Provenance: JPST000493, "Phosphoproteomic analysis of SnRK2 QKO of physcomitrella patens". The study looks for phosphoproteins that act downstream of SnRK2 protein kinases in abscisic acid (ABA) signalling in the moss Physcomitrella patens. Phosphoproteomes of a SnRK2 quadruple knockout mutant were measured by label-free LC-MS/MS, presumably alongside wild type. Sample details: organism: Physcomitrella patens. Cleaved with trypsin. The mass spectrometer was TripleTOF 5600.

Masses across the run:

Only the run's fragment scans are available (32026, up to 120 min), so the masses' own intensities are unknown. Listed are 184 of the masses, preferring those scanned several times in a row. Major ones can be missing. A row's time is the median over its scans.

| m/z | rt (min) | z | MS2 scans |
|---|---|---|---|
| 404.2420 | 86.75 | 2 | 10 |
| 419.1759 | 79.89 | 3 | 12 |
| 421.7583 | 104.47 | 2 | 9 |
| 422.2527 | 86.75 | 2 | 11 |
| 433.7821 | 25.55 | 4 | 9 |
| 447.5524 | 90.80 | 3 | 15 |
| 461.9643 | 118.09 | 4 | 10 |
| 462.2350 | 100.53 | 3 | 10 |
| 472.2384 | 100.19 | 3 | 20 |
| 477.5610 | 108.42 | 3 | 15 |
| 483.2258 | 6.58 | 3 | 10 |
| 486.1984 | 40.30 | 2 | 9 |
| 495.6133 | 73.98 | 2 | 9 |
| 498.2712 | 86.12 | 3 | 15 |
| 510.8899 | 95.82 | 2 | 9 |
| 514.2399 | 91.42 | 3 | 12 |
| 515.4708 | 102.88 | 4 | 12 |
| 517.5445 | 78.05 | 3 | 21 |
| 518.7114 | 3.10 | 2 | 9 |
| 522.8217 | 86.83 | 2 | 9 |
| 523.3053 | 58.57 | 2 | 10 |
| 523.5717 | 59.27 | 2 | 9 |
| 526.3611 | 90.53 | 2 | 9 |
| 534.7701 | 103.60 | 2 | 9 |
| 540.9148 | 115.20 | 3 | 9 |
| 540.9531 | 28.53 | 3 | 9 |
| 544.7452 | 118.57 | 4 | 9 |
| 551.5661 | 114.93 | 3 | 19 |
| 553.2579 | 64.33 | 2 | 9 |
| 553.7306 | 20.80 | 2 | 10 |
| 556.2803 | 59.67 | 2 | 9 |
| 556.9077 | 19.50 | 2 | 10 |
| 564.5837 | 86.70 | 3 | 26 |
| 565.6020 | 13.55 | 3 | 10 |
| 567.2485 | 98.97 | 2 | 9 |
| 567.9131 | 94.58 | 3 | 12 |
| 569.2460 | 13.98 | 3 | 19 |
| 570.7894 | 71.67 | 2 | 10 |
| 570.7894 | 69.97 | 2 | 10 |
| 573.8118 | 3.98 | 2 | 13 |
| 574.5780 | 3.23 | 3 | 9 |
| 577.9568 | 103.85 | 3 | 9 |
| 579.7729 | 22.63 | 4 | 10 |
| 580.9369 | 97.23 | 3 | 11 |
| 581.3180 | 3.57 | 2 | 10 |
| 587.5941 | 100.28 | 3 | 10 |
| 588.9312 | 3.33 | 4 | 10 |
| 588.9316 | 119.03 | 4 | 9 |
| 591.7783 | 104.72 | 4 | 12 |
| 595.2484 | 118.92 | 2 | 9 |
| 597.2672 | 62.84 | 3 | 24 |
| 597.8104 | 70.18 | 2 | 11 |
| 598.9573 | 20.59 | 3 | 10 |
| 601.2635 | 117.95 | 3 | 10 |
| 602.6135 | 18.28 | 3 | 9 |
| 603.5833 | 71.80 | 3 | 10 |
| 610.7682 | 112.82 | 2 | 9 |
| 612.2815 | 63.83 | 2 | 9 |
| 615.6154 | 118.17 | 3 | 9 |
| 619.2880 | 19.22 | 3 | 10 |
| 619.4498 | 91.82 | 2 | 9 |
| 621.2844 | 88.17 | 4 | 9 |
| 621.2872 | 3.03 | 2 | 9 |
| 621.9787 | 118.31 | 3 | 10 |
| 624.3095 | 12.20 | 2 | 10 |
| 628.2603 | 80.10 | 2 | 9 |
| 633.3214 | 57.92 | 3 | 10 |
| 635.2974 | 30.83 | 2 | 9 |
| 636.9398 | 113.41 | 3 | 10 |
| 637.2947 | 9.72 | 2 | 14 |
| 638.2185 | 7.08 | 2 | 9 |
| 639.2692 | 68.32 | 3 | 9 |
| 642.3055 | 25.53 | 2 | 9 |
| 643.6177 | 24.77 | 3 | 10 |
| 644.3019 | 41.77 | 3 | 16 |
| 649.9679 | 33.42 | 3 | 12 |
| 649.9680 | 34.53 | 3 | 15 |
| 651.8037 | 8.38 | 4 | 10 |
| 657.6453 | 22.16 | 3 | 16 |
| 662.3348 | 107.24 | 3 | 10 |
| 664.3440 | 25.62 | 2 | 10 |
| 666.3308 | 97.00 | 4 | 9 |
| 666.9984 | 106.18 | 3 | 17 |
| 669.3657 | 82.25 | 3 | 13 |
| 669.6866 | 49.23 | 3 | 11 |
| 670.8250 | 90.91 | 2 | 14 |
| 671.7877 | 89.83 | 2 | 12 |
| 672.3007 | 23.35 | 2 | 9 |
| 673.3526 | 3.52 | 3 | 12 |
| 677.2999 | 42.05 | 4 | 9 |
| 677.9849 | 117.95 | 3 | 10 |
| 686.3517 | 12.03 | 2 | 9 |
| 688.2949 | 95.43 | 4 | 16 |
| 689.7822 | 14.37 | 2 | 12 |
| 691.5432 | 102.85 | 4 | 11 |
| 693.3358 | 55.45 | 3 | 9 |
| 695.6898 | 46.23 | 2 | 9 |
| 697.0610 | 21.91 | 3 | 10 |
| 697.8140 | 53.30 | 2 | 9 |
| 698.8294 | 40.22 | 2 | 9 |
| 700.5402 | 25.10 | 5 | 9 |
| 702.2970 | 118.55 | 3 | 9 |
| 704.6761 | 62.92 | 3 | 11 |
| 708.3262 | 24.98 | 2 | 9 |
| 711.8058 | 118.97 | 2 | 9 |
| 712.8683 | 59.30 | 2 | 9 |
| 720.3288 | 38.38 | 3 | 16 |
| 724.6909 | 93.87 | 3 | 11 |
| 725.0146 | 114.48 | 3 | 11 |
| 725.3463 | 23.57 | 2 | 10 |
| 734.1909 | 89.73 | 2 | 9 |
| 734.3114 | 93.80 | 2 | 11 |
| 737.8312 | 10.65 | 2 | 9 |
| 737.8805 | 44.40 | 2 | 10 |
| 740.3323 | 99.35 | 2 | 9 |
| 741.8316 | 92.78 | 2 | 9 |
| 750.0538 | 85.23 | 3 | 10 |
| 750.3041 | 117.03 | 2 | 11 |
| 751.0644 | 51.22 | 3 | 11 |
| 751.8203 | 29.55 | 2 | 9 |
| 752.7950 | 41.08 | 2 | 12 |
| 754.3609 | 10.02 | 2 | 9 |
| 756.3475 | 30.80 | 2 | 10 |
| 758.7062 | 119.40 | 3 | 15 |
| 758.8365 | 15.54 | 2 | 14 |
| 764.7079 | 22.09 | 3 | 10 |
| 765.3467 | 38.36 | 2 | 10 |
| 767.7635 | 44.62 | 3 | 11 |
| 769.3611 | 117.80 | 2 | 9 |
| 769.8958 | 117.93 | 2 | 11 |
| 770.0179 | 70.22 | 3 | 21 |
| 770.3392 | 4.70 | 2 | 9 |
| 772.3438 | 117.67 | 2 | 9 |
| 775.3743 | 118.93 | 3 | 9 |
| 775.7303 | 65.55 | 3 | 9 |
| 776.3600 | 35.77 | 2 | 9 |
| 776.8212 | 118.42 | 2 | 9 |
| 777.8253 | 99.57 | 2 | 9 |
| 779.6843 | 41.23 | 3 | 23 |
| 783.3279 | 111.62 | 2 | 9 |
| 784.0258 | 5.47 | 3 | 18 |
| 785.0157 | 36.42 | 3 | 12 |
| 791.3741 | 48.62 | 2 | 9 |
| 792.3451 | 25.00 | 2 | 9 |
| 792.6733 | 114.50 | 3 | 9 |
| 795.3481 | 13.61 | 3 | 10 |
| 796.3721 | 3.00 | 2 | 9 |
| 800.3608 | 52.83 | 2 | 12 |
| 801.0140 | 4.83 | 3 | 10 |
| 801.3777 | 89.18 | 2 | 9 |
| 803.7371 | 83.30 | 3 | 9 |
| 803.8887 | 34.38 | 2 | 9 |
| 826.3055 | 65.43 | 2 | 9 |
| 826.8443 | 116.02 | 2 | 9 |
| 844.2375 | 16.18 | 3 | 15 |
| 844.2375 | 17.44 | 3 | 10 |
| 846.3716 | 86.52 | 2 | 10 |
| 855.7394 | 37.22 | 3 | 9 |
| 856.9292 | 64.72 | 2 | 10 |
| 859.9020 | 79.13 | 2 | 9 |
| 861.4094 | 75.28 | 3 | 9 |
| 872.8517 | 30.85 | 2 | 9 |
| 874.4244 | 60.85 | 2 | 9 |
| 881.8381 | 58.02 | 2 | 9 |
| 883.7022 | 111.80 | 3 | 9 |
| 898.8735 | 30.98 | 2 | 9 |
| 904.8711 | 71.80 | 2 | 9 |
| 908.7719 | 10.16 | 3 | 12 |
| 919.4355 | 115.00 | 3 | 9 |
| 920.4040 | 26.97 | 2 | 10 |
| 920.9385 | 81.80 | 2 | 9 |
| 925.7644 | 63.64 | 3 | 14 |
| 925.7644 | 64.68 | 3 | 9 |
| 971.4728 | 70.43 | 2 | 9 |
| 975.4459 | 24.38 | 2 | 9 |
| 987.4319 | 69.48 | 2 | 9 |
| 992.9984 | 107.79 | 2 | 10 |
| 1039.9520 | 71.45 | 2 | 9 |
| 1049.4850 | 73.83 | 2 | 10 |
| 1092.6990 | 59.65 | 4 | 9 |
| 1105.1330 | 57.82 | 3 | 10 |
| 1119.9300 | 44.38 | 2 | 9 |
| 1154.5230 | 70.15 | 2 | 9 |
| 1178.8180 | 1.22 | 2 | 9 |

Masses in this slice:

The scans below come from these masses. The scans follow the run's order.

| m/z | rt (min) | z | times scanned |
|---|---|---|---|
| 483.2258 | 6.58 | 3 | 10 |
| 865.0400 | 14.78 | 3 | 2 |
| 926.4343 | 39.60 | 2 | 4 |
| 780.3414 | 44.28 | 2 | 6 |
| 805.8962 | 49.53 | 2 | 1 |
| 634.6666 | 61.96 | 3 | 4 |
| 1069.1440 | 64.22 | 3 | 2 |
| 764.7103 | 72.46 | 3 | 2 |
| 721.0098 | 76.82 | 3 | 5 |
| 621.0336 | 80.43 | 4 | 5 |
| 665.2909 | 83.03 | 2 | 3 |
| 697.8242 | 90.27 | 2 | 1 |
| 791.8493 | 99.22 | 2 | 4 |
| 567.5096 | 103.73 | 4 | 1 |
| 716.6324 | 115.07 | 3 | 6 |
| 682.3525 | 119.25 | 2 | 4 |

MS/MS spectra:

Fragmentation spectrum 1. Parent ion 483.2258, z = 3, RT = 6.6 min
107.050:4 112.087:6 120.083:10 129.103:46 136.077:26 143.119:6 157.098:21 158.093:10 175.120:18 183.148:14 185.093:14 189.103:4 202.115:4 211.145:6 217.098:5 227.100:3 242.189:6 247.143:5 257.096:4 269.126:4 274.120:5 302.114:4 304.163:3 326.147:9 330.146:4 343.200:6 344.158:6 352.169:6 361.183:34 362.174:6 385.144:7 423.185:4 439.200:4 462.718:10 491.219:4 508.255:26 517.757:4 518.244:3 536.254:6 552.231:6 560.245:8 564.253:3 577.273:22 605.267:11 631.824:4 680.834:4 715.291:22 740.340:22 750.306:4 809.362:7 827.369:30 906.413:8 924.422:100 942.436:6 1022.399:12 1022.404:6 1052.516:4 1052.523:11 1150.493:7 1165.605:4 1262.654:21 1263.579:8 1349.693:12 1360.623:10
Top hit: SPIKPSYS(+79.97)FGER - 98%
Fragment annotation: y(1) +R = 175.120, y(2) +E = 304.163, y(3) +G = 361.183, y(4) +F = 508.255, y(8) = 1022.399, y(9) +K = 1150.493, y(10) +I = 1263.579, y(11) +P = 1360.623, b(2) +SP = 185.093, y(1)-NH3 = 158.093, y(3)-NH3 = 344.158, y(5)-H3PO4 = 577.273, y(6)-H3PO4 = 740.340, y(7)-H3PO4 = 827.369, y(8)-H3PO4 = 924.422, y(8)-H3PO4++ = 462.718, y(9)-H3PO4 = 1052.516, y(10)-H3PO4 = 1165.605, y(11)-H3PO4 = 1262.654, y(11)-H3PO4++ = 631.824, a(2) = 157.098, PI-CO internal = 183.148, PI internal = 211.145, imm R-NH3 = 112.087, imm F = 120.083, imm Y = 136.077

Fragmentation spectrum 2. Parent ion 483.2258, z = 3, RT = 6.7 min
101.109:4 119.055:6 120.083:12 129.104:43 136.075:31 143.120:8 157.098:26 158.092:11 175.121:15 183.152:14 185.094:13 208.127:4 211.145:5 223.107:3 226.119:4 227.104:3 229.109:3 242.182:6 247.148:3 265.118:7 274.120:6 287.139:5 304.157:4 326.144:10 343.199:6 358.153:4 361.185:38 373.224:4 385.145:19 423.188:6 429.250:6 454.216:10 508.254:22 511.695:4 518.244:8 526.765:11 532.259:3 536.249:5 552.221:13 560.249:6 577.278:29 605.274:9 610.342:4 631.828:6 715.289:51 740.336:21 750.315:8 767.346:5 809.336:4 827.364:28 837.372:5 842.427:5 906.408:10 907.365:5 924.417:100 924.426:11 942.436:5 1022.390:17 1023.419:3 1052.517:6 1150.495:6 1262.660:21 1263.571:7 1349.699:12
Same precursor as scan 1 and at about the same time. Shared peaks include that scan's b(2), y(1), y(2), y(3), y(4), y(8), y(9) and y(10).
Top hit: SPIKPSYS(+79.97)FGER - 99%
Fragment annotation: y(1) +R = 175.121, y(2) +E = 304.157, y(3) +G = 361.185, y(4) +F = 508.254, y(8) = 1022.390, y(8)++ = 511.695, y(9) +K = 1150.495, y(10) +I = 1263.571, y(11)+++ +P = 454.216, b(2) +SP = 185.094, y(1)-NH3 = 158.092, y(2)-NH3 = 287.139, y(5)-H3PO4 = 577.278, y(6)-H3PO4 = 740.336, y(7)-H3PO4 = 827.364, y(8)-H3PO4 = 924.417, y(9)-H3PO4 = 1052.517, y(9)-H3PO4++ = 526.765, y(11)-H3PO4 = 1262.660, y(11)-H3PO4++ = 631.828, b(8)-H3PO4 = 842.427, a(2) = 157.098, PI internal = 211.145, imm K = 101.109, imm F = 120.083, imm Y = 136.075

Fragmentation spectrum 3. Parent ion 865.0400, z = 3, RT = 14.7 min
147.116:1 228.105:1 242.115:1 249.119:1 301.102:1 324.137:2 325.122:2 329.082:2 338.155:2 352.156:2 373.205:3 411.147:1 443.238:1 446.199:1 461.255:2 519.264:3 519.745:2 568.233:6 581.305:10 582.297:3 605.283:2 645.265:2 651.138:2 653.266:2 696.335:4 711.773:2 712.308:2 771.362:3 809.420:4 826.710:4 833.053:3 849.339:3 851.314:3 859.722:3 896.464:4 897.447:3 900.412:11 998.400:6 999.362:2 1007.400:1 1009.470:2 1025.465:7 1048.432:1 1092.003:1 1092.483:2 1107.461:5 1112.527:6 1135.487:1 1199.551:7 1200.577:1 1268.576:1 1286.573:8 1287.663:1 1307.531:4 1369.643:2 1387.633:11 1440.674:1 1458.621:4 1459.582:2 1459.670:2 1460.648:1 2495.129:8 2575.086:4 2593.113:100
Top hit: S(+79.97)RSLESEEHATSSSESLDTFASR - 60%; or SRS(+79.97)LESEEHATSSSESLDTFASR - 35%
Fragment annotation (top candidate): y(5) = 581.305, y(6) +D = 696.335, y(7) +L = 809.420, y(8) +S = 896.464, y(10) +SE = 1112.527, y(11) +S = 1199.551, y(12) +S = 1286.573, y(13) +T = 1387.633, y(20)++ = 1092.003, y(21)++ +S = 1135.487, b(3) +S(+79.97)RS = 411.147, b(5) +LE = 653.266, b(8) +SEE = 998.400, b(9)++ +H = 568.233, b(11) +AT = 1307.531, b(15)++ = 849.339, y(12)-H2O = 1268.576, y(13)-H2O = 1369.643, y(14)-H2O = 1440.674, b(7)-H3PO4 = 771.362, b(7)-H2O = 851.314, b(8)-H3PO4 = 900.412, b(11)-H3PO4++ = 605.283, b(11)-H2O++ = 645.265, b(19)-H2O++ = 1048.432, p = 2593.113

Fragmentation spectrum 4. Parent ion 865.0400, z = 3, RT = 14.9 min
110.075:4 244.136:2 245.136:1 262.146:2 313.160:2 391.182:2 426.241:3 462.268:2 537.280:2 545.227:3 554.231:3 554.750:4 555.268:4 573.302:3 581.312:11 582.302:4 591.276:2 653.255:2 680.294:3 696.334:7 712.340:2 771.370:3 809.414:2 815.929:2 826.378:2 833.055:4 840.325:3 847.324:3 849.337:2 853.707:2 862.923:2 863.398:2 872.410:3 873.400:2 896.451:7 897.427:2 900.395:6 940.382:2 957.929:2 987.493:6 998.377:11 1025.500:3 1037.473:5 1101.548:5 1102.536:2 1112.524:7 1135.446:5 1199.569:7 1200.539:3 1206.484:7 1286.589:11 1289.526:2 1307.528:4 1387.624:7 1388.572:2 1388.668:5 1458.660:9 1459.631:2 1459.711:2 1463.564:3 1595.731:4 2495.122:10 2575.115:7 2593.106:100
Top hit: SRSLES(+79.97)EEHATSSSESLDTFASR - 55%; or SRS(+79.97)LESEEHATSSSESLDTFASR - 30%; or S(+79.97)RSLESEEHATSSSESLDTFASR - 10%
Fragment annotation (top candidate): y(5) = 581.312, y(6) +D = 696.334, y(7) +L = 809.414, y(8) +S = 896.451, y(9) +E = 1025.500, y(10) +S = 1112.524, y(11) +S = 1199.569, y(12) +S = 1286.589, y(13) +T = 1387.624, y(14) +A = 1458.660, y(15) +H = 1595.731, b(5) = 573.302, b(8) +S(+79.97)EE = 998.377, b(9) +H = 1135.446, b(10) +A = 1206.484, b(11) +T = 1307.528, b(15)++ = 849.337, y(11)-H2O++ = 591.276, b(3)-H2O = 313.160, b(4)-H2O = 426.241, b(7)-H3PO4 = 771.370, b(8)-H3PO4 = 900.395, b(9)-H3PO4 = 1037.473, b(10)-H3PO4++ = 554.750, b(11)-H2O = 1289.526, b(13)-H2O = 1463.564, b(15)-H2O++ = 840.325, b(17)-H2O++ = 940.382, b(18)-H3PO4++ = 957.929, p = 2593.106

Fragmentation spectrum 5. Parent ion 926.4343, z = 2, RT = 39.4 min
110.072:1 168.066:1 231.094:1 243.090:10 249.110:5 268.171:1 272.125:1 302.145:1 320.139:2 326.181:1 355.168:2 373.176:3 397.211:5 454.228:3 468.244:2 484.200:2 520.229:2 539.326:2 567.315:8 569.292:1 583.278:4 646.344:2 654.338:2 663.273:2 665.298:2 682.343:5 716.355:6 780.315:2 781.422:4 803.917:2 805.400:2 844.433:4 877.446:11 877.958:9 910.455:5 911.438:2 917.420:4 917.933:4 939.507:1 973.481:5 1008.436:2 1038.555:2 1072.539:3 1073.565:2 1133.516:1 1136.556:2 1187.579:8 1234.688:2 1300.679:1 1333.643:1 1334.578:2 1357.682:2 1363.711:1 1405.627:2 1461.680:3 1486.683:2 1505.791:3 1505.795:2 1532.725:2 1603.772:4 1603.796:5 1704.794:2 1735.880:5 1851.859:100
Top hit: VVS(+79.97)EGIDVEKPVEAATE - 99%
Fragment annotation: y(2) +TE = 249.110, y(3) +A = 320.139, y(5) +EA = 520.229, y(7) +PV = 716.355, y(8) +K = 844.433, y(9) +E = 973.481, y(10) +V = 1072.539, y(11) +D = 1187.579, y(12) +I = 1300.679, y(13) +G = 1357.682, b(6) = 665.298, b(7) +D = 780.315, b(9) +VE = 1008.436, b(13) = 1461.680, b(14) +A = 1532.725, b(15) +A = 1603.772, b(16) +T = 1704.794, y(2)-H2O = 231.094, y(4)-H2O = 373.176, b(4)-H3PO4 = 397.211, b(5)-H3PO4 = 454.228, b(6)-H3PO4 = 567.315, b(7)-H3PO4 = 682.343, b(8)-H3PO4 = 781.422, b(9)-H3PO4 = 910.455, b(10)-H3PO4 = 1038.555, b(12)-H3PO4 = 1234.688, b(13)-H3PO4 = 1363.711, b(15)-H3PO4 = 1505.791, b(16)-H3PO4++ = 803.917, p-H3PO4++ = 877.446, p-H2O++ = 917.420, p-NH3++ = 917.933, p = 1851.859, EAA internal = 272.125, PVEAA internal = 468.244, PVEAAT internal = 569.292

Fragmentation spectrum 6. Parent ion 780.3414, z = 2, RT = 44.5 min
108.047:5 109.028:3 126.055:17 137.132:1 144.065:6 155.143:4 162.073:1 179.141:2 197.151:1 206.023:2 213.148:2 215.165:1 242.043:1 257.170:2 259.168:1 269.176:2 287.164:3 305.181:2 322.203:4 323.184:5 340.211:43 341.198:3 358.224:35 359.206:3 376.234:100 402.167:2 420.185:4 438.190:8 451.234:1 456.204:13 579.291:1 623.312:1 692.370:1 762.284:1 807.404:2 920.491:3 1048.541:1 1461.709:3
Top hit: S(+79.97)ESQQLDLQFER - 50%; or SES(+79.97)QQLDLQFER - 40%
Fragment annotation (top candidate): y(3) +FER = 451.234, y(4) +Q = 579.291, y(5) +L = 692.370, y(6) +D = 807.404, y(7) +L = 920.491, y(8) +Q = 1048.541, y(10)-H2O++ = 623.312

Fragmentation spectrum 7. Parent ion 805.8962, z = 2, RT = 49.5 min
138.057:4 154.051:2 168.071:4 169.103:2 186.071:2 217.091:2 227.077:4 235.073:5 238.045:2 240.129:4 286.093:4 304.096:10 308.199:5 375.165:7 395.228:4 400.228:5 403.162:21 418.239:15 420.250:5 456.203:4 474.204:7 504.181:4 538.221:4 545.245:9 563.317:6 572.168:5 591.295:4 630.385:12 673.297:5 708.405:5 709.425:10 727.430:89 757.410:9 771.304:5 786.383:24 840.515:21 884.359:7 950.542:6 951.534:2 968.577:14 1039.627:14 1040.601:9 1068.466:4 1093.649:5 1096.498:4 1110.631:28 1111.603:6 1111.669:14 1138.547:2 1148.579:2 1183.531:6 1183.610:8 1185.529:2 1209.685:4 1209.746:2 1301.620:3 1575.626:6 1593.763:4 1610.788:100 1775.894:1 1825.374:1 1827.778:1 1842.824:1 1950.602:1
Top hit: SM(+15.99)S(+79.97)VAAQLPPLSSVK - 90%; or S(+79.97)M(+15.99)SVAAQLPPLSSVK - 5%
Fragment annotation (top candidate): y(4) = 420.250, y(6) +PL = 630.385, y(7) +P = 727.430, y(8) +L = 840.515, y(9) +Q = 968.577, y(10) +A = 1039.627, y(11) +A = 1110.631, b(2) +SM(+15.99) = 235.073, b(5) +S(+79.97)VA = 572.168, b(8) +AQL = 884.359, y(7)-H2O = 709.425, y(9)-NH3 = 951.534, b(3)-H3PO4 = 304.096, b(4)-H3PO4 = 403.162, b(5)-H3PO4 = 474.204, b(6)-H3PO4 = 545.245, b(7)-H3PO4 = 673.297, b(8)-H3PO4 = 786.383, p = 1610.788, LPP internal = 308.199, PPLS internal = 395.228

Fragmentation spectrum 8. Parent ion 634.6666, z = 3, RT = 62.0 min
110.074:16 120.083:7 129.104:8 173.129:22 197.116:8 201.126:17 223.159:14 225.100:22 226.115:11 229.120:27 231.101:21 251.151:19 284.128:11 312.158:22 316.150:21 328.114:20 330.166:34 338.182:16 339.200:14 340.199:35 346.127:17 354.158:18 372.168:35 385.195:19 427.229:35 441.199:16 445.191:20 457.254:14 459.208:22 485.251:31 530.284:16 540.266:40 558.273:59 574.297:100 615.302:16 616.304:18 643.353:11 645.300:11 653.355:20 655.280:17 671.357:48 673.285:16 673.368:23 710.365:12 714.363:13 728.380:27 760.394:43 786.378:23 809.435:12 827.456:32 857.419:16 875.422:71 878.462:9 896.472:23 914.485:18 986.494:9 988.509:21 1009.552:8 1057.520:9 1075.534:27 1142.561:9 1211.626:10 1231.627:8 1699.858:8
Top hit: LDTEVIGVSIDSVFSHLA - 99%
Fragment annotation: y(3) +HLA = 340.199, y(4) +S = 427.229, y(5) +F = 574.297, y(6) +V = 673.368, y(7) +S = 760.394, y(8) +D = 875.422, y(9) +I = 988.509, y(10) +S = 1075.534, y(12) +GV = 1231.627, b(2) +LD = 229.120, b(3) +T = 330.166, b(4) +E = 459.208, b(5) +V = 558.273, b(6) +I = 671.357, b(7) +G = 728.380, b(8) +V = 827.456, b(9) +S = 914.485, b(16) = 1699.858, y(8)-H2O = 857.419, y(10)-H2O = 1057.520, b(3)-H2O = 312.158, b(4)-H2O = 441.199, b(5)-H2O = 540.266, b(6)-H2O = 653.355, b(7)-H2O = 710.365, b(8)-H2O = 809.435, b(9)-H2O = 896.472, b(10)-H2O = 1009.552, b(12)-H2O = 1211.626, a(2) = 201.126, a(5) = 530.284, HL internal = 251.151, SID internal = 316.150, DTE-H2O internal = 328.114, SHL internal = 338.182, DTE internal = 346.127, FSH-H2O internal = 354.158, FSH internal = 372.168, DTEV internal = 445.191, FSHL internal = 485.251, imm H = 110.074, imm F = 120.083

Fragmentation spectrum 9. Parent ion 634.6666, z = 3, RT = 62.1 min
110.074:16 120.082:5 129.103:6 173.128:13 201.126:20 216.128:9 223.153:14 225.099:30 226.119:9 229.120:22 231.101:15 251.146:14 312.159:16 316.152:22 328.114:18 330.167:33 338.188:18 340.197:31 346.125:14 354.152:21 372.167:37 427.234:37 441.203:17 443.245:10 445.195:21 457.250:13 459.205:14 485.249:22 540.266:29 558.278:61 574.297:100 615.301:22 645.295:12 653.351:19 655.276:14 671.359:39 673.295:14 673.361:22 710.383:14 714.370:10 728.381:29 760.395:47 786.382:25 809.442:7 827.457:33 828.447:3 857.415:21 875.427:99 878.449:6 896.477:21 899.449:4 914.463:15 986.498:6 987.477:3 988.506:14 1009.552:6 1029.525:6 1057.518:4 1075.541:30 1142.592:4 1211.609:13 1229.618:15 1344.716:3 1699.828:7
Same precursor as scan 8 and at about the same time. The peaks in common include scan 8's y(3), y(4), y(5), y(6), y(7), y(8), y(9) and y(10).
Top hit: LDTEVIGVSIDSVFSHLA - 99%
Fragment annotation: y(3) +HLA = 340.197, y(4) +S = 427.234, y(5) +F = 574.297, y(6) +V = 673.361, y(7) +S = 760.395, y(8) +D = 875.427, y(9) +I = 988.506, y(10) +S = 1075.541, y(13) +IGV = 1344.716, b(2) +LD = 229.120, b(3) +T = 330.167, b(4) +E = 459.205, b(5) +V = 558.278, b(6) +I = 671.359, b(7) +G = 728.381, b(8) +V = 827.457, b(11) +SID = 1142.592, b(12) +S = 1229.618, b(16) = 1699.828, y(8)-H2O = 857.415, y(10)-H2O = 1057.518, y(16)-H2O++ = 828.447, b(3)-H2O = 312.159, b(4)-H2O = 441.203, b(5)-H2O = 540.266, b(6)-H2O = 653.351, b(7)-H2O = 710.383, b(8)-H2O = 809.442, b(9)-H2O = 896.477, b(10)-H2O = 1009.552, b(12)-H2O = 1211.609, a(2) = 201.126, SH internal = 225.099, SID internal = 316.152, DTE-H2O internal = 328.114, DTE internal = 346.125, FSH internal = 372.167, DTEV internal = 445.195, FSHL internal = 485.249, imm H = 110.074, imm F = 120.082

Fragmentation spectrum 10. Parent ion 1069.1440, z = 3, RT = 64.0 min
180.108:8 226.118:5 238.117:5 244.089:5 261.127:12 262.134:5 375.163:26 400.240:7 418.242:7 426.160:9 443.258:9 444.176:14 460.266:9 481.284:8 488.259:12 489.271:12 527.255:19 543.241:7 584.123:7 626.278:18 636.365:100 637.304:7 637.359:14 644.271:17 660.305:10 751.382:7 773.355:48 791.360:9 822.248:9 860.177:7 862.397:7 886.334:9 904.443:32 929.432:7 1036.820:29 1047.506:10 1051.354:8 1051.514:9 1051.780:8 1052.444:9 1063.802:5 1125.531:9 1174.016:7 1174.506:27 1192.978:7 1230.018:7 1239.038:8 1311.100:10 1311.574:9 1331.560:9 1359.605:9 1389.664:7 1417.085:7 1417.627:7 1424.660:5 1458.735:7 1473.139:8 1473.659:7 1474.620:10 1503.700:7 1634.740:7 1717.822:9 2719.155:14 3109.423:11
Top hit: IM(+15.99)NLGDAQGTSGVAAALEGS(+79.97)DDEGVDPHLNR - 50%; or IM(+15.99)NLGDAQGTS(+79.97)GVAAALEGSDDEGVDPHLNR - 25%; or IM(+15.99)NLGDAQGT(+79.97)SGVAAALEGSDDEGVDPHLNR - 15%
Fragment annotation (top candidate): y(5) = 636.365, y(6) +D = 751.382, y(23)++ = 1174.016, y(27)++ = 1359.605, y(29)++ +NL = 1473.139, b(2) +IM(+15.99) = 261.127, b(3) +N = 375.163, b(4) +L = 488.259, b(6) +GD = 660.305, y(15)-H3PO4 = 1634.740, b(5)-H2O = 527.255

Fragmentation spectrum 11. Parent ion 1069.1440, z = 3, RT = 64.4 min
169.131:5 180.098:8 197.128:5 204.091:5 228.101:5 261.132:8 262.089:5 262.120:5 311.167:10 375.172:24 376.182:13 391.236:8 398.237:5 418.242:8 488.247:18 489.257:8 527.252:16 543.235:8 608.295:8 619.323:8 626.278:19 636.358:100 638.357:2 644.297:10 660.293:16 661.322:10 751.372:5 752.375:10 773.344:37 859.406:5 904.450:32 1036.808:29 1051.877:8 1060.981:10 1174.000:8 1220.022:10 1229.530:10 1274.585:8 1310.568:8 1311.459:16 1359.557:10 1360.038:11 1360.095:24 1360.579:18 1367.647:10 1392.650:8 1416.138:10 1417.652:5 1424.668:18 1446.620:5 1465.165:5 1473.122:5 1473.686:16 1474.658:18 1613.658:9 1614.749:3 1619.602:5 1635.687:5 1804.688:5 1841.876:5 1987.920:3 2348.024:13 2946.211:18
Top hit: IM(+15.99)NLGDAQGTSGVAAALEGS(+79.97)DDEGVDPHLNR - 85%; or other - 15%
Fragment annotation: y(5) = 636.358, y(6) +D = 751.372, y(14) = 1619.602, y(23)++ = 1174.000, y(27)++ = 1359.557, y(28)++ +L = 1416.138, y(29)++ +N = 1473.122, b(2) +IM(+15.99) = 261.132, b(3) +N = 375.172, b(4) +L = 488.247, b(6) +GD = 660.293, b(8) +AQ = 859.406, b(16) = 1473.686, y(5)-NH3 = 619.323, y(24)-NH3++ = 1229.530, y(27)-H3PO4++ = 1310.568, b(2)-CH4SO = 197.128, b(3)-CH4SO = 311.167, b(5)-H2O = 527.252, b(20)-H3PO4 = 1841.876

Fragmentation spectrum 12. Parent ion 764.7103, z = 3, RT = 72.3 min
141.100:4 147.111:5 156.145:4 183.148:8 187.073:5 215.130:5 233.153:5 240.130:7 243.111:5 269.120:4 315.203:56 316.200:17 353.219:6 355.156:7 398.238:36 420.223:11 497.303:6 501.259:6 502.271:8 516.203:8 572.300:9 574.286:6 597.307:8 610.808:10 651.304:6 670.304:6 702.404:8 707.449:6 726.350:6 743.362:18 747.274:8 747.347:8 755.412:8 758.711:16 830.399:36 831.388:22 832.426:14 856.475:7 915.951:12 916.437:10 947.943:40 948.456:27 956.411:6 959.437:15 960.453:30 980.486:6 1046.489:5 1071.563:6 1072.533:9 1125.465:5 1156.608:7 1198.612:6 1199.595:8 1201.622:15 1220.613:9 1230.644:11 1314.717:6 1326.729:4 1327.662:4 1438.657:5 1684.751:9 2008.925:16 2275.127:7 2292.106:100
Top hit: LGINPIVM(+15.99)SAGELESGNAGEPAK with a sodium ion in place of a proton (+21.982 Da); the site is not settled - 90%
Fragment annotation: y(1) +K = 147.111, y(3) +PA = 315.203, y(5) +GE = 501.259, y(6) +A = 572.300, y(8) +GN = 743.362, y(9) +S = 830.399, y(10) +E = 959.437, y(11) +L = 1072.533, y(15) = 1438.657, y(17) +VM(+15.99) = 1684.751, y(19)++ +PI = 947.943, y(20) +N = 2008.925, b(4) = 398.238, b(7) +PIV = 707.449, b(12) = 1220.613, y(8)-NH3 = 726.350, y(19)-CH4SO++ = 915.951, p-H2O+++ = 758.711, p = 2292.106

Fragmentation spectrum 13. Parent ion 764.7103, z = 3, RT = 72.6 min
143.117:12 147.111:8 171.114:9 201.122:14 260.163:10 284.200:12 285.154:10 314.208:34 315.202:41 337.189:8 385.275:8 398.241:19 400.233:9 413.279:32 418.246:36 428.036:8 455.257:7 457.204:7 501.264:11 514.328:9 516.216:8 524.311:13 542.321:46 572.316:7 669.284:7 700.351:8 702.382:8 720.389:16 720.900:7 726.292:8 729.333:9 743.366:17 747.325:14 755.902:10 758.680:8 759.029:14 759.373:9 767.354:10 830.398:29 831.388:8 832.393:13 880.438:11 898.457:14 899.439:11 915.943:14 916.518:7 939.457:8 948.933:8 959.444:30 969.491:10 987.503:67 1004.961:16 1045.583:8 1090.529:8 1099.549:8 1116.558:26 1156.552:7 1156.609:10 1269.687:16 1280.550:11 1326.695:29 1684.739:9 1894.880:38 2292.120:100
The same precursor as scan 12 and at about the same time. Shared peaks include scan 12's b(4), y(1), y(3), y(5), y(8), y(9), y(10) and y(17).
Top hit: LGINPIVM(+15.99)SAGELESGNAGEPAK with a sodium ion in place of a proton (+21.982 Da); the site is not settled - 90%
Fragment annotation: y(1) +K = 147.111, y(3) +PA = 315.202, y(5) +GE = 501.264, y(8) +GNA = 743.366, y(9) +S = 830.398, y(10) +E = 959.444, y(13) +GE(+21.98)L = 1280.550, y(17) = 1684.739, y(19) +PI = 1894.880, y(20)++ +N = 1004.961, b(2) +LG = 171.114, b(3) +I = 284.200, b(4) +N = 398.241, y(2)-NH3 = 201.122, a(2) = 143.117, p-NH3+++ = 759.029, p = 2292.120, GIN internal = 285.154

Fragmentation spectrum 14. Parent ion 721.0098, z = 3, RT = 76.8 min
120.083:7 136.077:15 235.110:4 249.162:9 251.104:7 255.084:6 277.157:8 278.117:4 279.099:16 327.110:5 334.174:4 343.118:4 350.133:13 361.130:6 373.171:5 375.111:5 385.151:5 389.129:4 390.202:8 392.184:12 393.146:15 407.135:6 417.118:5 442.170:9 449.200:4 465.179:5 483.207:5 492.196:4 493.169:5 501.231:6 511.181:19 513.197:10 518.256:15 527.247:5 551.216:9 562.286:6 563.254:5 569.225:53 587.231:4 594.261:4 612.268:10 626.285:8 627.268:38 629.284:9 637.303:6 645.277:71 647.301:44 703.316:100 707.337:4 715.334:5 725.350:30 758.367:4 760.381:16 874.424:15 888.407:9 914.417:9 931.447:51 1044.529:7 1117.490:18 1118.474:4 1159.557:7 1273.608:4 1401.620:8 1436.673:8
Top hit: IYDYAVYNDLGNIEQNEK - 99%
Fragment annotation: y(3) +NEK = 390.202, y(4) +Q = 518.256, y(5) +E = 647.301, y(6) +I = 760.381, y(7) +N = 874.424, y(8) +G = 931.447, y(9) +L = 1044.529, y(10) +D = 1159.557, y(11) +N = 1273.608, y(11)++ = 637.303, y(12) +Y = 1436.673, b(2) +IY = 277.157, b(3) +D = 392.184, b(5) +YA = 626.285, b(6) +V = 725.350, b(7) +Y = 888.407, b(9) +ND = 1117.490, b(12) +LGN = 1401.620, y(3)-NH3 = 373.171, y(4)-NH3 = 501.231, y(5)-H2O = 629.284, y(8)-NH3 = 914.417, b(6)-H2O = 707.337, a(2) = 249.162, p-NH3+++ = 715.334, YD-CO internal = 251.104, YD internal = 279.099, YAV internal = 334.174, DYA internal = 350.133, DYAV internal = 449.200, YDYA internal = 513.197, imm Y = 136.077

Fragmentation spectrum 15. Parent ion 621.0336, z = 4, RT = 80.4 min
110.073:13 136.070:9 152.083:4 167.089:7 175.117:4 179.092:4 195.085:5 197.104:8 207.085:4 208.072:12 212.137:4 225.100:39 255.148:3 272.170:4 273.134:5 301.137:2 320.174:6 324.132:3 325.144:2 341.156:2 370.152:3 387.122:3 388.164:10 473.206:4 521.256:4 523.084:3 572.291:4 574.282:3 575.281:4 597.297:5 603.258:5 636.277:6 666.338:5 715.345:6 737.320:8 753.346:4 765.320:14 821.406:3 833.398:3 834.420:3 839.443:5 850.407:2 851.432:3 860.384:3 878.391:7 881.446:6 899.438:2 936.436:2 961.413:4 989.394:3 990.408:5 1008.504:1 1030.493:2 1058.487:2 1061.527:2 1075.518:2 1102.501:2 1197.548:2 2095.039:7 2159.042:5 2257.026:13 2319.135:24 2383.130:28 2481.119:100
Top hit: SHYSNRDELPM(+15.99)RPSS(+79.97)AERPR - 50%; or SHYSNRDELPM(+15.99)RPS(+79.97)SAERPR - 40%
Fragment annotation (top candidate): y(1) +R = 175.117, y(2) +P = 272.170, y(18) = 2257.026, y(19)++ +H = 1197.548, b(2) +SH = 225.100, b(3) +Y = 388.164, b(8) = 989.394, b(9) +L = 1102.501, b(18)+++ = 737.320, y(2)-NH3 = 255.148, y(8)-H3PO4 = 881.446, y(8)-H2O = 961.413, y(14)-NH3++ = 860.384, y(18)-H3PO4 = 2159.042, b(2)-H2O = 207.085, b(3)-H2O = 370.152, b(15)-H3PO4++ = 878.391, a(2) = 197.104, p = 2481.119, imm H = 110.073

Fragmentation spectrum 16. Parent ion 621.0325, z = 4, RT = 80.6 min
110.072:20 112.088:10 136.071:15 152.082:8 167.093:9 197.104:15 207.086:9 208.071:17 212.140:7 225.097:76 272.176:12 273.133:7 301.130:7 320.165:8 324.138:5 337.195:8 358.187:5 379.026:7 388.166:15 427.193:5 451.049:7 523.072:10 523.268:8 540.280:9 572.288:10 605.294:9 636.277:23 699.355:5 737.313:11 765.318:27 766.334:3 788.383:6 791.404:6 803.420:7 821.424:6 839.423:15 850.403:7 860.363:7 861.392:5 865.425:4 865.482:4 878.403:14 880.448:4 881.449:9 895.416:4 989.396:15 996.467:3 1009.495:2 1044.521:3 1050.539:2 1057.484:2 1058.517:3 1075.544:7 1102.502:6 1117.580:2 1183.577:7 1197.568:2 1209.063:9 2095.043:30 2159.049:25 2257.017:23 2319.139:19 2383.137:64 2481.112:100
Top hit: SHYSNRDELPM(+15.99)RPSS(+79.97)AERPR - 45%; or SHYSNRDELPM(+15.99)RPS(+79.97)SAERPR - 45%
Fragment annotation (top candidate): y(2) +PR = 272.176, y(18) = 2257.017, b(2) +SH = 225.097, b(3) +Y = 388.166, b(7) = 860.363, b(8) +E = 989.396, b(9) +L = 1102.502, b(18)+++ = 737.313, y(4)-NH3 = 540.280, y(8)-H3PO4 = 881.449, y(18)-H3PO4 = 2159.049, b(2)-H2O = 207.086, b(15)-H3PO4++ = 878.403, a(2) = 197.104, p = 2481.112, imm H = 110.072, imm R-NH3 = 112.088

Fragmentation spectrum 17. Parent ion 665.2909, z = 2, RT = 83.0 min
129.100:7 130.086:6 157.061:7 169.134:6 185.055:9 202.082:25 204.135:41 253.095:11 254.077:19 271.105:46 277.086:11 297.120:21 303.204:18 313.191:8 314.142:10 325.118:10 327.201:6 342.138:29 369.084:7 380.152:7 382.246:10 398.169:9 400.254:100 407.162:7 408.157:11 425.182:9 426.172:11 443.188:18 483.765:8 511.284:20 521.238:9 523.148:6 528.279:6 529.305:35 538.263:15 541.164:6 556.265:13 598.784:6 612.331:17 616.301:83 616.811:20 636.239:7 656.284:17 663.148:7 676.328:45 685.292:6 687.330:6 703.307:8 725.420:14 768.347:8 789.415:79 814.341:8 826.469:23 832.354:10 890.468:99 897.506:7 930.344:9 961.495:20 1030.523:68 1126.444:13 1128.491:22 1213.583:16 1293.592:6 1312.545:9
Top hit: SNS(+79.97)ATLM(+15.99)EPVGK - 99%
Fragment annotation: y(2) +GK = 204.135, y(3) +V = 303.204, y(4) +P = 400.254, y(5) +E = 529.305, y(6) +M(+15.99) = 676.328, y(7) +L = 789.415, y(8) +T = 890.468, y(9) +A = 961.495, y(10) +S(+79.97) = 1128.491, b(2) +SN = 202.082, b(3) +S(+79.97) = 369.084, b(5) +AT = 541.164, b(8) +LM(+15.99)E = 930.344, b(10) +PV = 1126.444, y(1)-H2O = 129.100, y(1)-NH3 = 130.086, y(4)-H2O = 382.246, y(5)-H2O = 511.284, y(6)-CH4SO = 612.331, y(7)-CH4SO = 725.420, y(8)-CH4SO = 826.469, y(9)-CH4SO = 897.506, y(10)-H3PO4 = 1030.523, b(2)-NH3 = 185.055, b(3)-H3PO4 = 271.105, b(4)-H3PO4 = 342.138, b(5)-H3PO4 = 443.188, b(5)-H2O = 523.148, b(6)-H3PO4 = 556.265, b(6)-H2O = 636.239, b(7)-H3PO4 = 703.307, b(8)-H3PO4 = 832.354, p-H3PO4++ = 616.301, p-H2O++ = 656.284, M(+15.99)E internal = 277.086

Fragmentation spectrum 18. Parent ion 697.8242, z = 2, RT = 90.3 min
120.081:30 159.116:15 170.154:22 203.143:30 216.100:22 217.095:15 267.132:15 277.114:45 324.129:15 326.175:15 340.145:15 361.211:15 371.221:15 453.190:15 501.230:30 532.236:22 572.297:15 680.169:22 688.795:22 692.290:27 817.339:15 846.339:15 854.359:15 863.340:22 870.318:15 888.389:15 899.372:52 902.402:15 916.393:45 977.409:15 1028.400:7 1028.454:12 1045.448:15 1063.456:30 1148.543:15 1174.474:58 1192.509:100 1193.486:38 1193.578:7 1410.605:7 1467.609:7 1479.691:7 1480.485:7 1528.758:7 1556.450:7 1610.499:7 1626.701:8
Top hit: SQDGLSDNVFEIA - 99%
Fragment annotation: y(2) +IA = 203.143, b(2) +SQ = 216.100, b(5) +DGL = 501.230, b(8) +SDN = 817.339, b(9) +V = 916.393, b(10) +F = 1063.456, b(11) +E = 1192.509, b(9)-NH3 = 899.372, b(10)-H2O = 1045.448, imm F = 120.081

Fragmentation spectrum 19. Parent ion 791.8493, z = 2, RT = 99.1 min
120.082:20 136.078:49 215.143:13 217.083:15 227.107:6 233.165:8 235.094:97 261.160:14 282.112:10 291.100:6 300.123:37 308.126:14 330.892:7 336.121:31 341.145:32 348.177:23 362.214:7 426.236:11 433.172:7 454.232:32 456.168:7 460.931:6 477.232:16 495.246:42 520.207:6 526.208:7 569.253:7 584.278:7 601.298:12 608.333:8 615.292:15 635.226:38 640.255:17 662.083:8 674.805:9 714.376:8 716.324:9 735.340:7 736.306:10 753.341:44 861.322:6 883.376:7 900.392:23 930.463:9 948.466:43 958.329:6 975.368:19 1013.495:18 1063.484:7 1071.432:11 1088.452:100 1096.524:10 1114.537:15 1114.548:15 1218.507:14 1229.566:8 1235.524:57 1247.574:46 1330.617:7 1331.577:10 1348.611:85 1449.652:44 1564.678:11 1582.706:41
Top hit: DGYPSDPENIFLTD - 99%
Fragment annotation: y(2) +TD = 235.094, y(3) +L = 348.177, y(4) +F = 495.246, y(5) +I = 608.333, y(8) +PEN = 948.466, y(9) +D = 1063.484, y(11) +PS = 1247.574, b(3) +DGY = 336.121, b(4) +P = 433.172, b(5) +S = 520.207, b(6) +D = 635.226, b(8) +PE = 861.322, b(9) +N = 975.368, b(10) +I = 1088.452, b(11) +F = 1235.524, b(12) +L = 1348.611, b(13) +T = 1449.652, y(2)-H2O = 217.083, y(4)-H2O = 477.232, y(8)-H2O = 930.463, y(11)-H2O = 1229.566, b(9)-NH3 = 958.329, b(10)-NH3 = 1071.432, b(11)-NH3 = 1218.507, b(12)-H2O = 1330.617, b(12)-NH3 = 1331.577, a(3) = 308.126, IF-CO internal = 233.165, IF internal = 261.160, PEN internal = 341.145, PENI internal = 454.232, PENIF internal = 601.298, PSDPEN internal = 640.255, imm F = 120.082, imm Y = 136.078

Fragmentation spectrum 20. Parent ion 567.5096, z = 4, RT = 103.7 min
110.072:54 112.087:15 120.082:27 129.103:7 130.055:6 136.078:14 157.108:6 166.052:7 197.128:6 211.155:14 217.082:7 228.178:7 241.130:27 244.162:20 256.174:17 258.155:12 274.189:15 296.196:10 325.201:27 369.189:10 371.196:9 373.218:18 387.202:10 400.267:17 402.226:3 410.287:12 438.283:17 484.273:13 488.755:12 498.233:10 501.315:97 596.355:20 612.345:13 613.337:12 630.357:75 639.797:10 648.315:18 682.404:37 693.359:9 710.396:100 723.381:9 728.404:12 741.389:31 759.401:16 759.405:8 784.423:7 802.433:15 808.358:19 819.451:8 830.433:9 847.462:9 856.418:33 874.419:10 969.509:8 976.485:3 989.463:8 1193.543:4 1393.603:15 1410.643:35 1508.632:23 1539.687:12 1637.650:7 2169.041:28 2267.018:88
Top hit: RVS(+79.97)LTGNHEGFDDEETRPK - 95%
Fragment annotation: y(2) +PK = 244.162, y(3) +R = 400.267, y(4) +T = 501.315, y(5) +E = 630.357, y(6) +E = 759.401, y(7) +D = 874.419, y(8) +D = 989.463, y(10) +GF = 1193.543, b(2) +RV = 256.174, b(7) = 808.358, b(11)++ = 639.797, b(12) +D = 1393.603, b(13) +D = 1508.632, b(14) +E = 1637.650, y(1)-H2O = 129.103, y(5)-H2O = 612.345, y(5)-NH3 = 613.337, y(6)-H2O = 741.389, y(6)-H2O++ = 371.196, y(7)-H2O = 856.418, b(3)-H3PO4 = 325.201, b(4)-H3PO4 = 438.283, b(6)-H3PO4 = 596.355, b(7)-H3PO4 = 710.396, b(8)-H3PO4 = 847.462, b(9)-H3PO4 = 976.485, b(9)-H3PO4++ = 488.755, b(12)-H3PO4++ = 648.315, b(13)-H3PO4 = 1410.643, b(14)-H3PO4 = 1539.687, a(2) = 228.178, p = 2267.018, TR internal = 258.155, ETR-H2O internal = 369.189, ETR internal = 387.202, imm H = 110.072, imm R-NH3 = 112.087, imm F = 120.082

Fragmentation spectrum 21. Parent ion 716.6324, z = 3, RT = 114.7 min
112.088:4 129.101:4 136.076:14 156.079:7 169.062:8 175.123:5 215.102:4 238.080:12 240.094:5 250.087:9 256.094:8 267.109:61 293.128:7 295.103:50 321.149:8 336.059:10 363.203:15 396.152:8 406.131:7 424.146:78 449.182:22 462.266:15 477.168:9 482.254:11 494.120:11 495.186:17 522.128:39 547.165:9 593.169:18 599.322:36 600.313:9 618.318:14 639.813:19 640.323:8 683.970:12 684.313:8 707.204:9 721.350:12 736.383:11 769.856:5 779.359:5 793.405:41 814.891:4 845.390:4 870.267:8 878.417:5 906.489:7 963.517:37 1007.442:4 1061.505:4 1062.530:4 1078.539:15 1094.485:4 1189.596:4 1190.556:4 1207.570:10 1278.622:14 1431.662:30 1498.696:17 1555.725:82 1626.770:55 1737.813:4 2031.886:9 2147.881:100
Top hit: (-17.03)-QGS(+79.97)GEAGGYAEDGIGHHVTSR - 99%
Fragment annotation: y(3) +TSR = 363.203, y(4) +V = 462.266, y(5) +H = 599.322, y(6) +H = 736.383, y(7) +G = 793.405, y(8) +I = 906.489, y(9) +G = 963.517, y(9)++ = 482.254, y(10) +D = 1078.539, y(11) +E = 1207.570, y(12) +A = 1278.622, y(12)++ = 639.813, y(13)++ +Y = 721.350, y(14) +G = 1498.696, y(15) +G = 1555.725, y(16) +A = 1626.770, y(17)++ +E = 878.417, b(2) +(-17.03)-QG = 169.062, b(3) +S(+79.97) = 336.059, b(5) +GE = 522.128, b(6) +A = 593.169, b(8) +GG = 707.204, b(9) +Y = 870.267, y(10)-NH3 = 1061.505, y(11)-NH3 = 1190.556, y(15)-NH3++ = 769.856, y(17)-H2O = 1737.813, b(3)-H3PO4 = 238.080, b(4)-H3PO4 = 295.103, b(5)-H3PO4 = 424.146, b(6)-H3PO4 = 495.186, p-H3PO4+++ = 683.970, p = 2147.881, imm R-NH3 = 112.088, imm Y = 136.076

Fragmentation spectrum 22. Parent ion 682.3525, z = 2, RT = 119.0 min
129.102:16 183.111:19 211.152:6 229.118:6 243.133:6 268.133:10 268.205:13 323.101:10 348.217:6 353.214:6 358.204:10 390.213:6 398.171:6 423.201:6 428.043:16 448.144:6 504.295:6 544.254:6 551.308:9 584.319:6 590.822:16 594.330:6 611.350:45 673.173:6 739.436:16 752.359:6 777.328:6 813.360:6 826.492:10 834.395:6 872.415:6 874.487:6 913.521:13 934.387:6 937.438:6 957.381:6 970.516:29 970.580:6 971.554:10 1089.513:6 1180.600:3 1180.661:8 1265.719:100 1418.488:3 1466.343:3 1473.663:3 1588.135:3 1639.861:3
Top hit: LS(+79.97)IGSSKPRPLE - 99%
Fragment annotation: y(3) +PLE = 358.204, y(5) +PR = 611.350, y(6) +K = 739.436, y(7) +S = 826.492, y(8) +S = 913.521, y(9) +G = 970.516, y(2)-H2O = 243.133, y(5)-NH3 = 594.330, b(2)-H3PO4 = 183.111, b(4)-H3PO4 = 353.214

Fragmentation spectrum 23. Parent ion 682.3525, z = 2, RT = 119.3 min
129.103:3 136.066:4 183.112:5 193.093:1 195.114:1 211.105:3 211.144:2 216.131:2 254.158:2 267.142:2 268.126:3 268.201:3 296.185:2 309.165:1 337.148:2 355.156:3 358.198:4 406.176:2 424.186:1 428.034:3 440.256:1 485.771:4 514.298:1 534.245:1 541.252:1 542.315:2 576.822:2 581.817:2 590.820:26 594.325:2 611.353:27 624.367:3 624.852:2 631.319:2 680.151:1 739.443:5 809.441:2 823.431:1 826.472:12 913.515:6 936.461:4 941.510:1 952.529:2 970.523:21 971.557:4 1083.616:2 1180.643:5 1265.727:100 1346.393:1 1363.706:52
The same precursor as scan 22 and at about the same time. Shared peaks include scan 22's y(3), y(5), y(6), y(8) and y(9).
Top hit: LS(+79.97)IGSSKPRPLE - 99%
Fragment annotation: y(3) +PLE = 358.198, y(4) +R = 514.298, y(5) +P = 611.353, y(6) +K = 739.443, y(7) +S = 826.472, y(8) +S = 913.515, y(9) +G = 970.523, y(9)++ = 485.771, y(10) +I = 1083.616, y(10)++ = 542.315, y(5)-NH3 = 594.325, y(7)-NH3 = 809.441, y(9)-H2O = 952.529, y(11)-H3PO4++ = 576.822, b(2)-H3PO4 = 183.112, b(5)-H3PO4 = 440.256, p = 1363.706

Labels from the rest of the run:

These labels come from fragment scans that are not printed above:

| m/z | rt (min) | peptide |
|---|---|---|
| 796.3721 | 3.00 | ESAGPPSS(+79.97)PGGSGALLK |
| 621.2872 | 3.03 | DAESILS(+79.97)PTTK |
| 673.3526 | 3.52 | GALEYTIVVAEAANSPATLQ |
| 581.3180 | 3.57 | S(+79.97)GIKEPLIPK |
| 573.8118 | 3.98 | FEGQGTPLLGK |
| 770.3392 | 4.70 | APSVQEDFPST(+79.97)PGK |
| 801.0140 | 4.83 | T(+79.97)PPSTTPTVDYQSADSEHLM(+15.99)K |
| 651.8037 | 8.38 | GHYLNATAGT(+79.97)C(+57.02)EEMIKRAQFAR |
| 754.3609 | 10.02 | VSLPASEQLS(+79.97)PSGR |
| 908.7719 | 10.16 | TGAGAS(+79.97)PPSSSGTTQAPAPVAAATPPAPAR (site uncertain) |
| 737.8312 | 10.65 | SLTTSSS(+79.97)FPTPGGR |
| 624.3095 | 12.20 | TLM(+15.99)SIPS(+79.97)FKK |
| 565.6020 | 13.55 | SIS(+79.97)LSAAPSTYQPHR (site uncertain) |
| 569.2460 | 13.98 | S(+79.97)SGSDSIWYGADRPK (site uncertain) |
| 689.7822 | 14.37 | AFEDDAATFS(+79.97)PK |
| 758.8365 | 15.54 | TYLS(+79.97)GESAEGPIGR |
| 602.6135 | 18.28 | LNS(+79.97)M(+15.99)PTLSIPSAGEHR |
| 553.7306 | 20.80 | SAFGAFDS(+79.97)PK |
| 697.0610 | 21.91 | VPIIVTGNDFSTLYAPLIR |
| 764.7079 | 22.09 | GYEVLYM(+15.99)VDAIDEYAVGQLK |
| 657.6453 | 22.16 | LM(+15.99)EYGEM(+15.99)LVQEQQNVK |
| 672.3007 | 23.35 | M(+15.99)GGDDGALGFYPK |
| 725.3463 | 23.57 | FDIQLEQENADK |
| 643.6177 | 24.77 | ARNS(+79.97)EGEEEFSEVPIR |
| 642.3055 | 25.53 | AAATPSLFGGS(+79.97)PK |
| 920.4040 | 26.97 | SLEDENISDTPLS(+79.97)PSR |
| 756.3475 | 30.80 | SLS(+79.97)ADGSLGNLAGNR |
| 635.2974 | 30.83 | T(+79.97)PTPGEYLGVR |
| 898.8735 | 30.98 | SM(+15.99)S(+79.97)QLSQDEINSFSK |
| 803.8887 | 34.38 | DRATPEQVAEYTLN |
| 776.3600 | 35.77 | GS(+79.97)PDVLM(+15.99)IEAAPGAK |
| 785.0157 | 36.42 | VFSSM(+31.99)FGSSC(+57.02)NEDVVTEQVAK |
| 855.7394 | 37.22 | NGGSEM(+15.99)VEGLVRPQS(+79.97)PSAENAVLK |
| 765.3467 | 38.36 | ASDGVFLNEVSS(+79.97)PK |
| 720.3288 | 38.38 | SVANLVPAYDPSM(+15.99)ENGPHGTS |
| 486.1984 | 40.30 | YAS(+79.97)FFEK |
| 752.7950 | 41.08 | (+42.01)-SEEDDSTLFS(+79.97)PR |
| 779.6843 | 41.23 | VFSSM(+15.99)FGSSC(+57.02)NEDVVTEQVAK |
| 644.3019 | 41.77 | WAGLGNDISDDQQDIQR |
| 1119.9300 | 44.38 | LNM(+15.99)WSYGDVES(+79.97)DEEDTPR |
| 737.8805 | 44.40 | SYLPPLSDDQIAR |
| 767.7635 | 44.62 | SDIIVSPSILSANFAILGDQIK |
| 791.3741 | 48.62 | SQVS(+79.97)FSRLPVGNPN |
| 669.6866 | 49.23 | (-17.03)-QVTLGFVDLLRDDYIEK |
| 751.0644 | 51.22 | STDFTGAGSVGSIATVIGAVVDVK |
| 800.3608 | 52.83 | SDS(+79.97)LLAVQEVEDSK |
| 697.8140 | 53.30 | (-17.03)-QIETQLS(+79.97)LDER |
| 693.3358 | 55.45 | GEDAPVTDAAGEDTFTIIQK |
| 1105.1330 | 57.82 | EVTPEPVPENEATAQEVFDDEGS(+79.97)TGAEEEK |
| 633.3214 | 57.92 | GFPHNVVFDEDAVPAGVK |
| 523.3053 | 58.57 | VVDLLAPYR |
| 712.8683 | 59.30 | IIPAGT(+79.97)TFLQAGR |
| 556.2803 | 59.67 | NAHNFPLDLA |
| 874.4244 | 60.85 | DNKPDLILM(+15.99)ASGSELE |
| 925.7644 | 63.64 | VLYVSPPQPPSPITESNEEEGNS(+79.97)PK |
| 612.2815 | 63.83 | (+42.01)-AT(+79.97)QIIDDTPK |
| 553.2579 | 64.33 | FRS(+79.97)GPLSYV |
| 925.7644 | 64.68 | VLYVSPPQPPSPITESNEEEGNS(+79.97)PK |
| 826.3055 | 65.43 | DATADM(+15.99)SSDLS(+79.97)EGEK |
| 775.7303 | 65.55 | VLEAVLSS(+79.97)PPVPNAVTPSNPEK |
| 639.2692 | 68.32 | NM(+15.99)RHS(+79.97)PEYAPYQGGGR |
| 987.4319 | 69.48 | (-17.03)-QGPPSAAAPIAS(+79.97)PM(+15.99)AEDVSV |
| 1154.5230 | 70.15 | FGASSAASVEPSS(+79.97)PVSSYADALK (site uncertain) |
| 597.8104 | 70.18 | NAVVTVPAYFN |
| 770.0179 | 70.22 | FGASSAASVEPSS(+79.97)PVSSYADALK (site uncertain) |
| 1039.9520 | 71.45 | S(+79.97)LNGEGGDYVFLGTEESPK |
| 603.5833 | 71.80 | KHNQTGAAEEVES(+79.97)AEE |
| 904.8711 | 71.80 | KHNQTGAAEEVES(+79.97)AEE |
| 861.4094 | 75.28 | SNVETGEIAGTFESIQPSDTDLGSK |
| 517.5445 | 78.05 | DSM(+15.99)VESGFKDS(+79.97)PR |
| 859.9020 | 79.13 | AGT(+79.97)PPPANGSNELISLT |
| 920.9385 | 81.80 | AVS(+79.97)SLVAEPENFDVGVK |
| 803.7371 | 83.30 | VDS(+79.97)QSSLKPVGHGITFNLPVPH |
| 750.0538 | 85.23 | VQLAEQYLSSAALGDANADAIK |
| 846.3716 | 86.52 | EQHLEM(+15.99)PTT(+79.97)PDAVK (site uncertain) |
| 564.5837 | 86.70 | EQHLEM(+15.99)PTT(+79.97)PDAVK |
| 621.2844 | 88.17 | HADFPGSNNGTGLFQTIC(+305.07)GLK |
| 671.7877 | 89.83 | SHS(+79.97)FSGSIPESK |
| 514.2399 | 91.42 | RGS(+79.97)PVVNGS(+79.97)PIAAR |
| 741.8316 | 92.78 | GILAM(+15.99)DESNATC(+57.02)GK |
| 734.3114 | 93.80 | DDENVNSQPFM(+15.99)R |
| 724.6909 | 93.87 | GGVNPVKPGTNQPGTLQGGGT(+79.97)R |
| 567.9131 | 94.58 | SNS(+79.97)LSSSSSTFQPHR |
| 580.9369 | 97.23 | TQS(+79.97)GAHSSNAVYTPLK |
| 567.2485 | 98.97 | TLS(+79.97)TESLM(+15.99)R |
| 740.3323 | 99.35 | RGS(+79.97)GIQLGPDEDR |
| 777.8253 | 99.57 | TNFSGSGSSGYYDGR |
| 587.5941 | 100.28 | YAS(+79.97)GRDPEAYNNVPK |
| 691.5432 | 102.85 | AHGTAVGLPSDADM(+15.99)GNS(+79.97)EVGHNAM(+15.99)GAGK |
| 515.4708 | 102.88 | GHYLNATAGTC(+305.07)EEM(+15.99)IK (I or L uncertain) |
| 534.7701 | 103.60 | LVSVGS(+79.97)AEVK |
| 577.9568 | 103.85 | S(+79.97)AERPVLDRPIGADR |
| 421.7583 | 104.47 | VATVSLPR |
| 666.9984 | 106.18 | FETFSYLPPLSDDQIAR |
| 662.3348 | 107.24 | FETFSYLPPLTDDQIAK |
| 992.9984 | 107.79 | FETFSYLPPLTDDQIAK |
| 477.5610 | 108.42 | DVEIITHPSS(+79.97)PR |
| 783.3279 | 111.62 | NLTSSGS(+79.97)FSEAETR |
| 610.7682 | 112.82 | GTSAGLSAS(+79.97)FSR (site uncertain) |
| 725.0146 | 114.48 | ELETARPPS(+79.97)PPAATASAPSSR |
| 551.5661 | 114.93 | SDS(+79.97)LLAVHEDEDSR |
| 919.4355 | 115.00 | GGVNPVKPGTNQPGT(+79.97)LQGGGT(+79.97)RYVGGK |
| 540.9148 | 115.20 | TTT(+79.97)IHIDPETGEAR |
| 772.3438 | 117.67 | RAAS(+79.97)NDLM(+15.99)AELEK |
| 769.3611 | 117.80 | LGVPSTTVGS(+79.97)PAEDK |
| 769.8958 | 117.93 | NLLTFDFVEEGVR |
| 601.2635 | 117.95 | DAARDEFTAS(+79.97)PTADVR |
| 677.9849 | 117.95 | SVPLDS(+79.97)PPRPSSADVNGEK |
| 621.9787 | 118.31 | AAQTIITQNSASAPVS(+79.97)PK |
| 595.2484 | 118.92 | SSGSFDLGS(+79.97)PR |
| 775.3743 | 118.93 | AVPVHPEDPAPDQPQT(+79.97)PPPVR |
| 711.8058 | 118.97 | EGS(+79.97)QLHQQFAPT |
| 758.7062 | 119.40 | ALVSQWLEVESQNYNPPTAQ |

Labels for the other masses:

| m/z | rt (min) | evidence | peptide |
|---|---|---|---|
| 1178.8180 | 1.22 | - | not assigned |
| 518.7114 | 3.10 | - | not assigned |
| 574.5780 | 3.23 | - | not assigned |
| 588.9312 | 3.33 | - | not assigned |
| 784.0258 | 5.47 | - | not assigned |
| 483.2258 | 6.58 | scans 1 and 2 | SPIKPSYS(+79.97)FGER |
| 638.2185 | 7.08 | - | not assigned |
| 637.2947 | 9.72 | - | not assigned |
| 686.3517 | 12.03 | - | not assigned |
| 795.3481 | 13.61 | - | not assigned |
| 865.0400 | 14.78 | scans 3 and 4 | S(+79.97)RSLESEEHATSSSESLDTFASR (site uncertain) |
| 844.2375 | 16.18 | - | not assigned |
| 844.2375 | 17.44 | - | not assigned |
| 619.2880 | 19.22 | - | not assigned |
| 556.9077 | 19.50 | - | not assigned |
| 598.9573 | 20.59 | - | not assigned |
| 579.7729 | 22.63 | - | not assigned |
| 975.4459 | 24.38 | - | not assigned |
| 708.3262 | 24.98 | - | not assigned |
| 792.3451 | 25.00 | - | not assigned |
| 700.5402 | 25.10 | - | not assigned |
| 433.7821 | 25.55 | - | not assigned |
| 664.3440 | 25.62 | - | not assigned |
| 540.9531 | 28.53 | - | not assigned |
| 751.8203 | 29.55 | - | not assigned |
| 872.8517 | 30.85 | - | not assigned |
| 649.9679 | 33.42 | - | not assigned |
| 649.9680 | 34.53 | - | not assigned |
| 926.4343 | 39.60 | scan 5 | VVS(+79.97)EGIDVEKPVEAATE |
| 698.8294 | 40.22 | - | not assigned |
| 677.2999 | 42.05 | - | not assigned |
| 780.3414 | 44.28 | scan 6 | S(+79.97)ESQQLDLQFER (site uncertain) |
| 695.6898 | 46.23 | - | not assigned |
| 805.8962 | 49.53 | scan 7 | SM(+15.99)S(+79.97)VAAQLPPLSSVK (site uncertain) |
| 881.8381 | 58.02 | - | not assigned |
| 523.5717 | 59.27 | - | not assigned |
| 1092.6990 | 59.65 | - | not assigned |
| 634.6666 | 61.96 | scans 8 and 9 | LDTEVIGVSIDSVFSHLA |
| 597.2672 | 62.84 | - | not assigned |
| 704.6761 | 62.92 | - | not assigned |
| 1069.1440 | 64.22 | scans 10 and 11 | IM(+15.99)NLGDAQGTSGVAAALEGS(+79.97)DDEGVDPHLNR |
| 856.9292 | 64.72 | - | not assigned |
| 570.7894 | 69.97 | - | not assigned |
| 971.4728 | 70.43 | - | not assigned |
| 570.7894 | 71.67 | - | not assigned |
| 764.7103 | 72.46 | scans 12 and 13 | LGINPIVM(+15.99)SAGELESGNAGEPAK, carrying a sodium ion in place of a proton (+21.982 Da) at an undetermined site |
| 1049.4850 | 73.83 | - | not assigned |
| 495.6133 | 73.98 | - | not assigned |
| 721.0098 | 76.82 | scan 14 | IYDYAVYNDLGNIEQNEK |
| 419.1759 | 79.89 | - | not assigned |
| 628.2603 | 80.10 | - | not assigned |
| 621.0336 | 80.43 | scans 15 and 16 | SHYSNRDELPM(+15.99)RPSS(+79.97)AERPR (site uncertain) |
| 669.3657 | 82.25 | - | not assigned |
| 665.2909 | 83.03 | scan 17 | SNS(+79.97)ATLM(+15.99)EPVGK |
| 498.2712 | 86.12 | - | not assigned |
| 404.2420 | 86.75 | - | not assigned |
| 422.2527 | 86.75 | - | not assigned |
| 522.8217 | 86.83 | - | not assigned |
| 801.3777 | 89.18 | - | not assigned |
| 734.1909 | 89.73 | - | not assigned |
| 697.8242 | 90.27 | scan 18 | SQDGLSDNVFEIA |
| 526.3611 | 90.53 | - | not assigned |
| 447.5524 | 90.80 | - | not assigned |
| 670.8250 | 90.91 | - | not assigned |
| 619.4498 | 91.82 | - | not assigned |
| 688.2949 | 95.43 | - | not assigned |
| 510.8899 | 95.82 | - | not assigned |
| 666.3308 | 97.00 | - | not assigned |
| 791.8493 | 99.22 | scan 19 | DGYPSDPENIFLTD |
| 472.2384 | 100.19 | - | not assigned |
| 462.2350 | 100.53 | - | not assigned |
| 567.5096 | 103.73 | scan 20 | RVS(+79.97)LTGNHEGFDDEETRPK |
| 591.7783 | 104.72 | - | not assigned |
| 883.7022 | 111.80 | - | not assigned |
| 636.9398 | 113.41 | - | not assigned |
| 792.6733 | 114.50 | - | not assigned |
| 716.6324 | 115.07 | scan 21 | (-17.03)-QGS(+79.97)GEAGGYAEDGIGHHVTSR |
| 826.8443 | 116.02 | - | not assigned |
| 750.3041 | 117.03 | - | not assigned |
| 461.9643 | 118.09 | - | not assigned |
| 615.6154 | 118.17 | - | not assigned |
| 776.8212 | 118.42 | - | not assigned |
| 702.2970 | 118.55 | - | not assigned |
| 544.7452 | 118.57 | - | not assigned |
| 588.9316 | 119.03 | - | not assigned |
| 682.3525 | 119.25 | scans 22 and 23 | LS(+79.97)IGSSKPRPLE |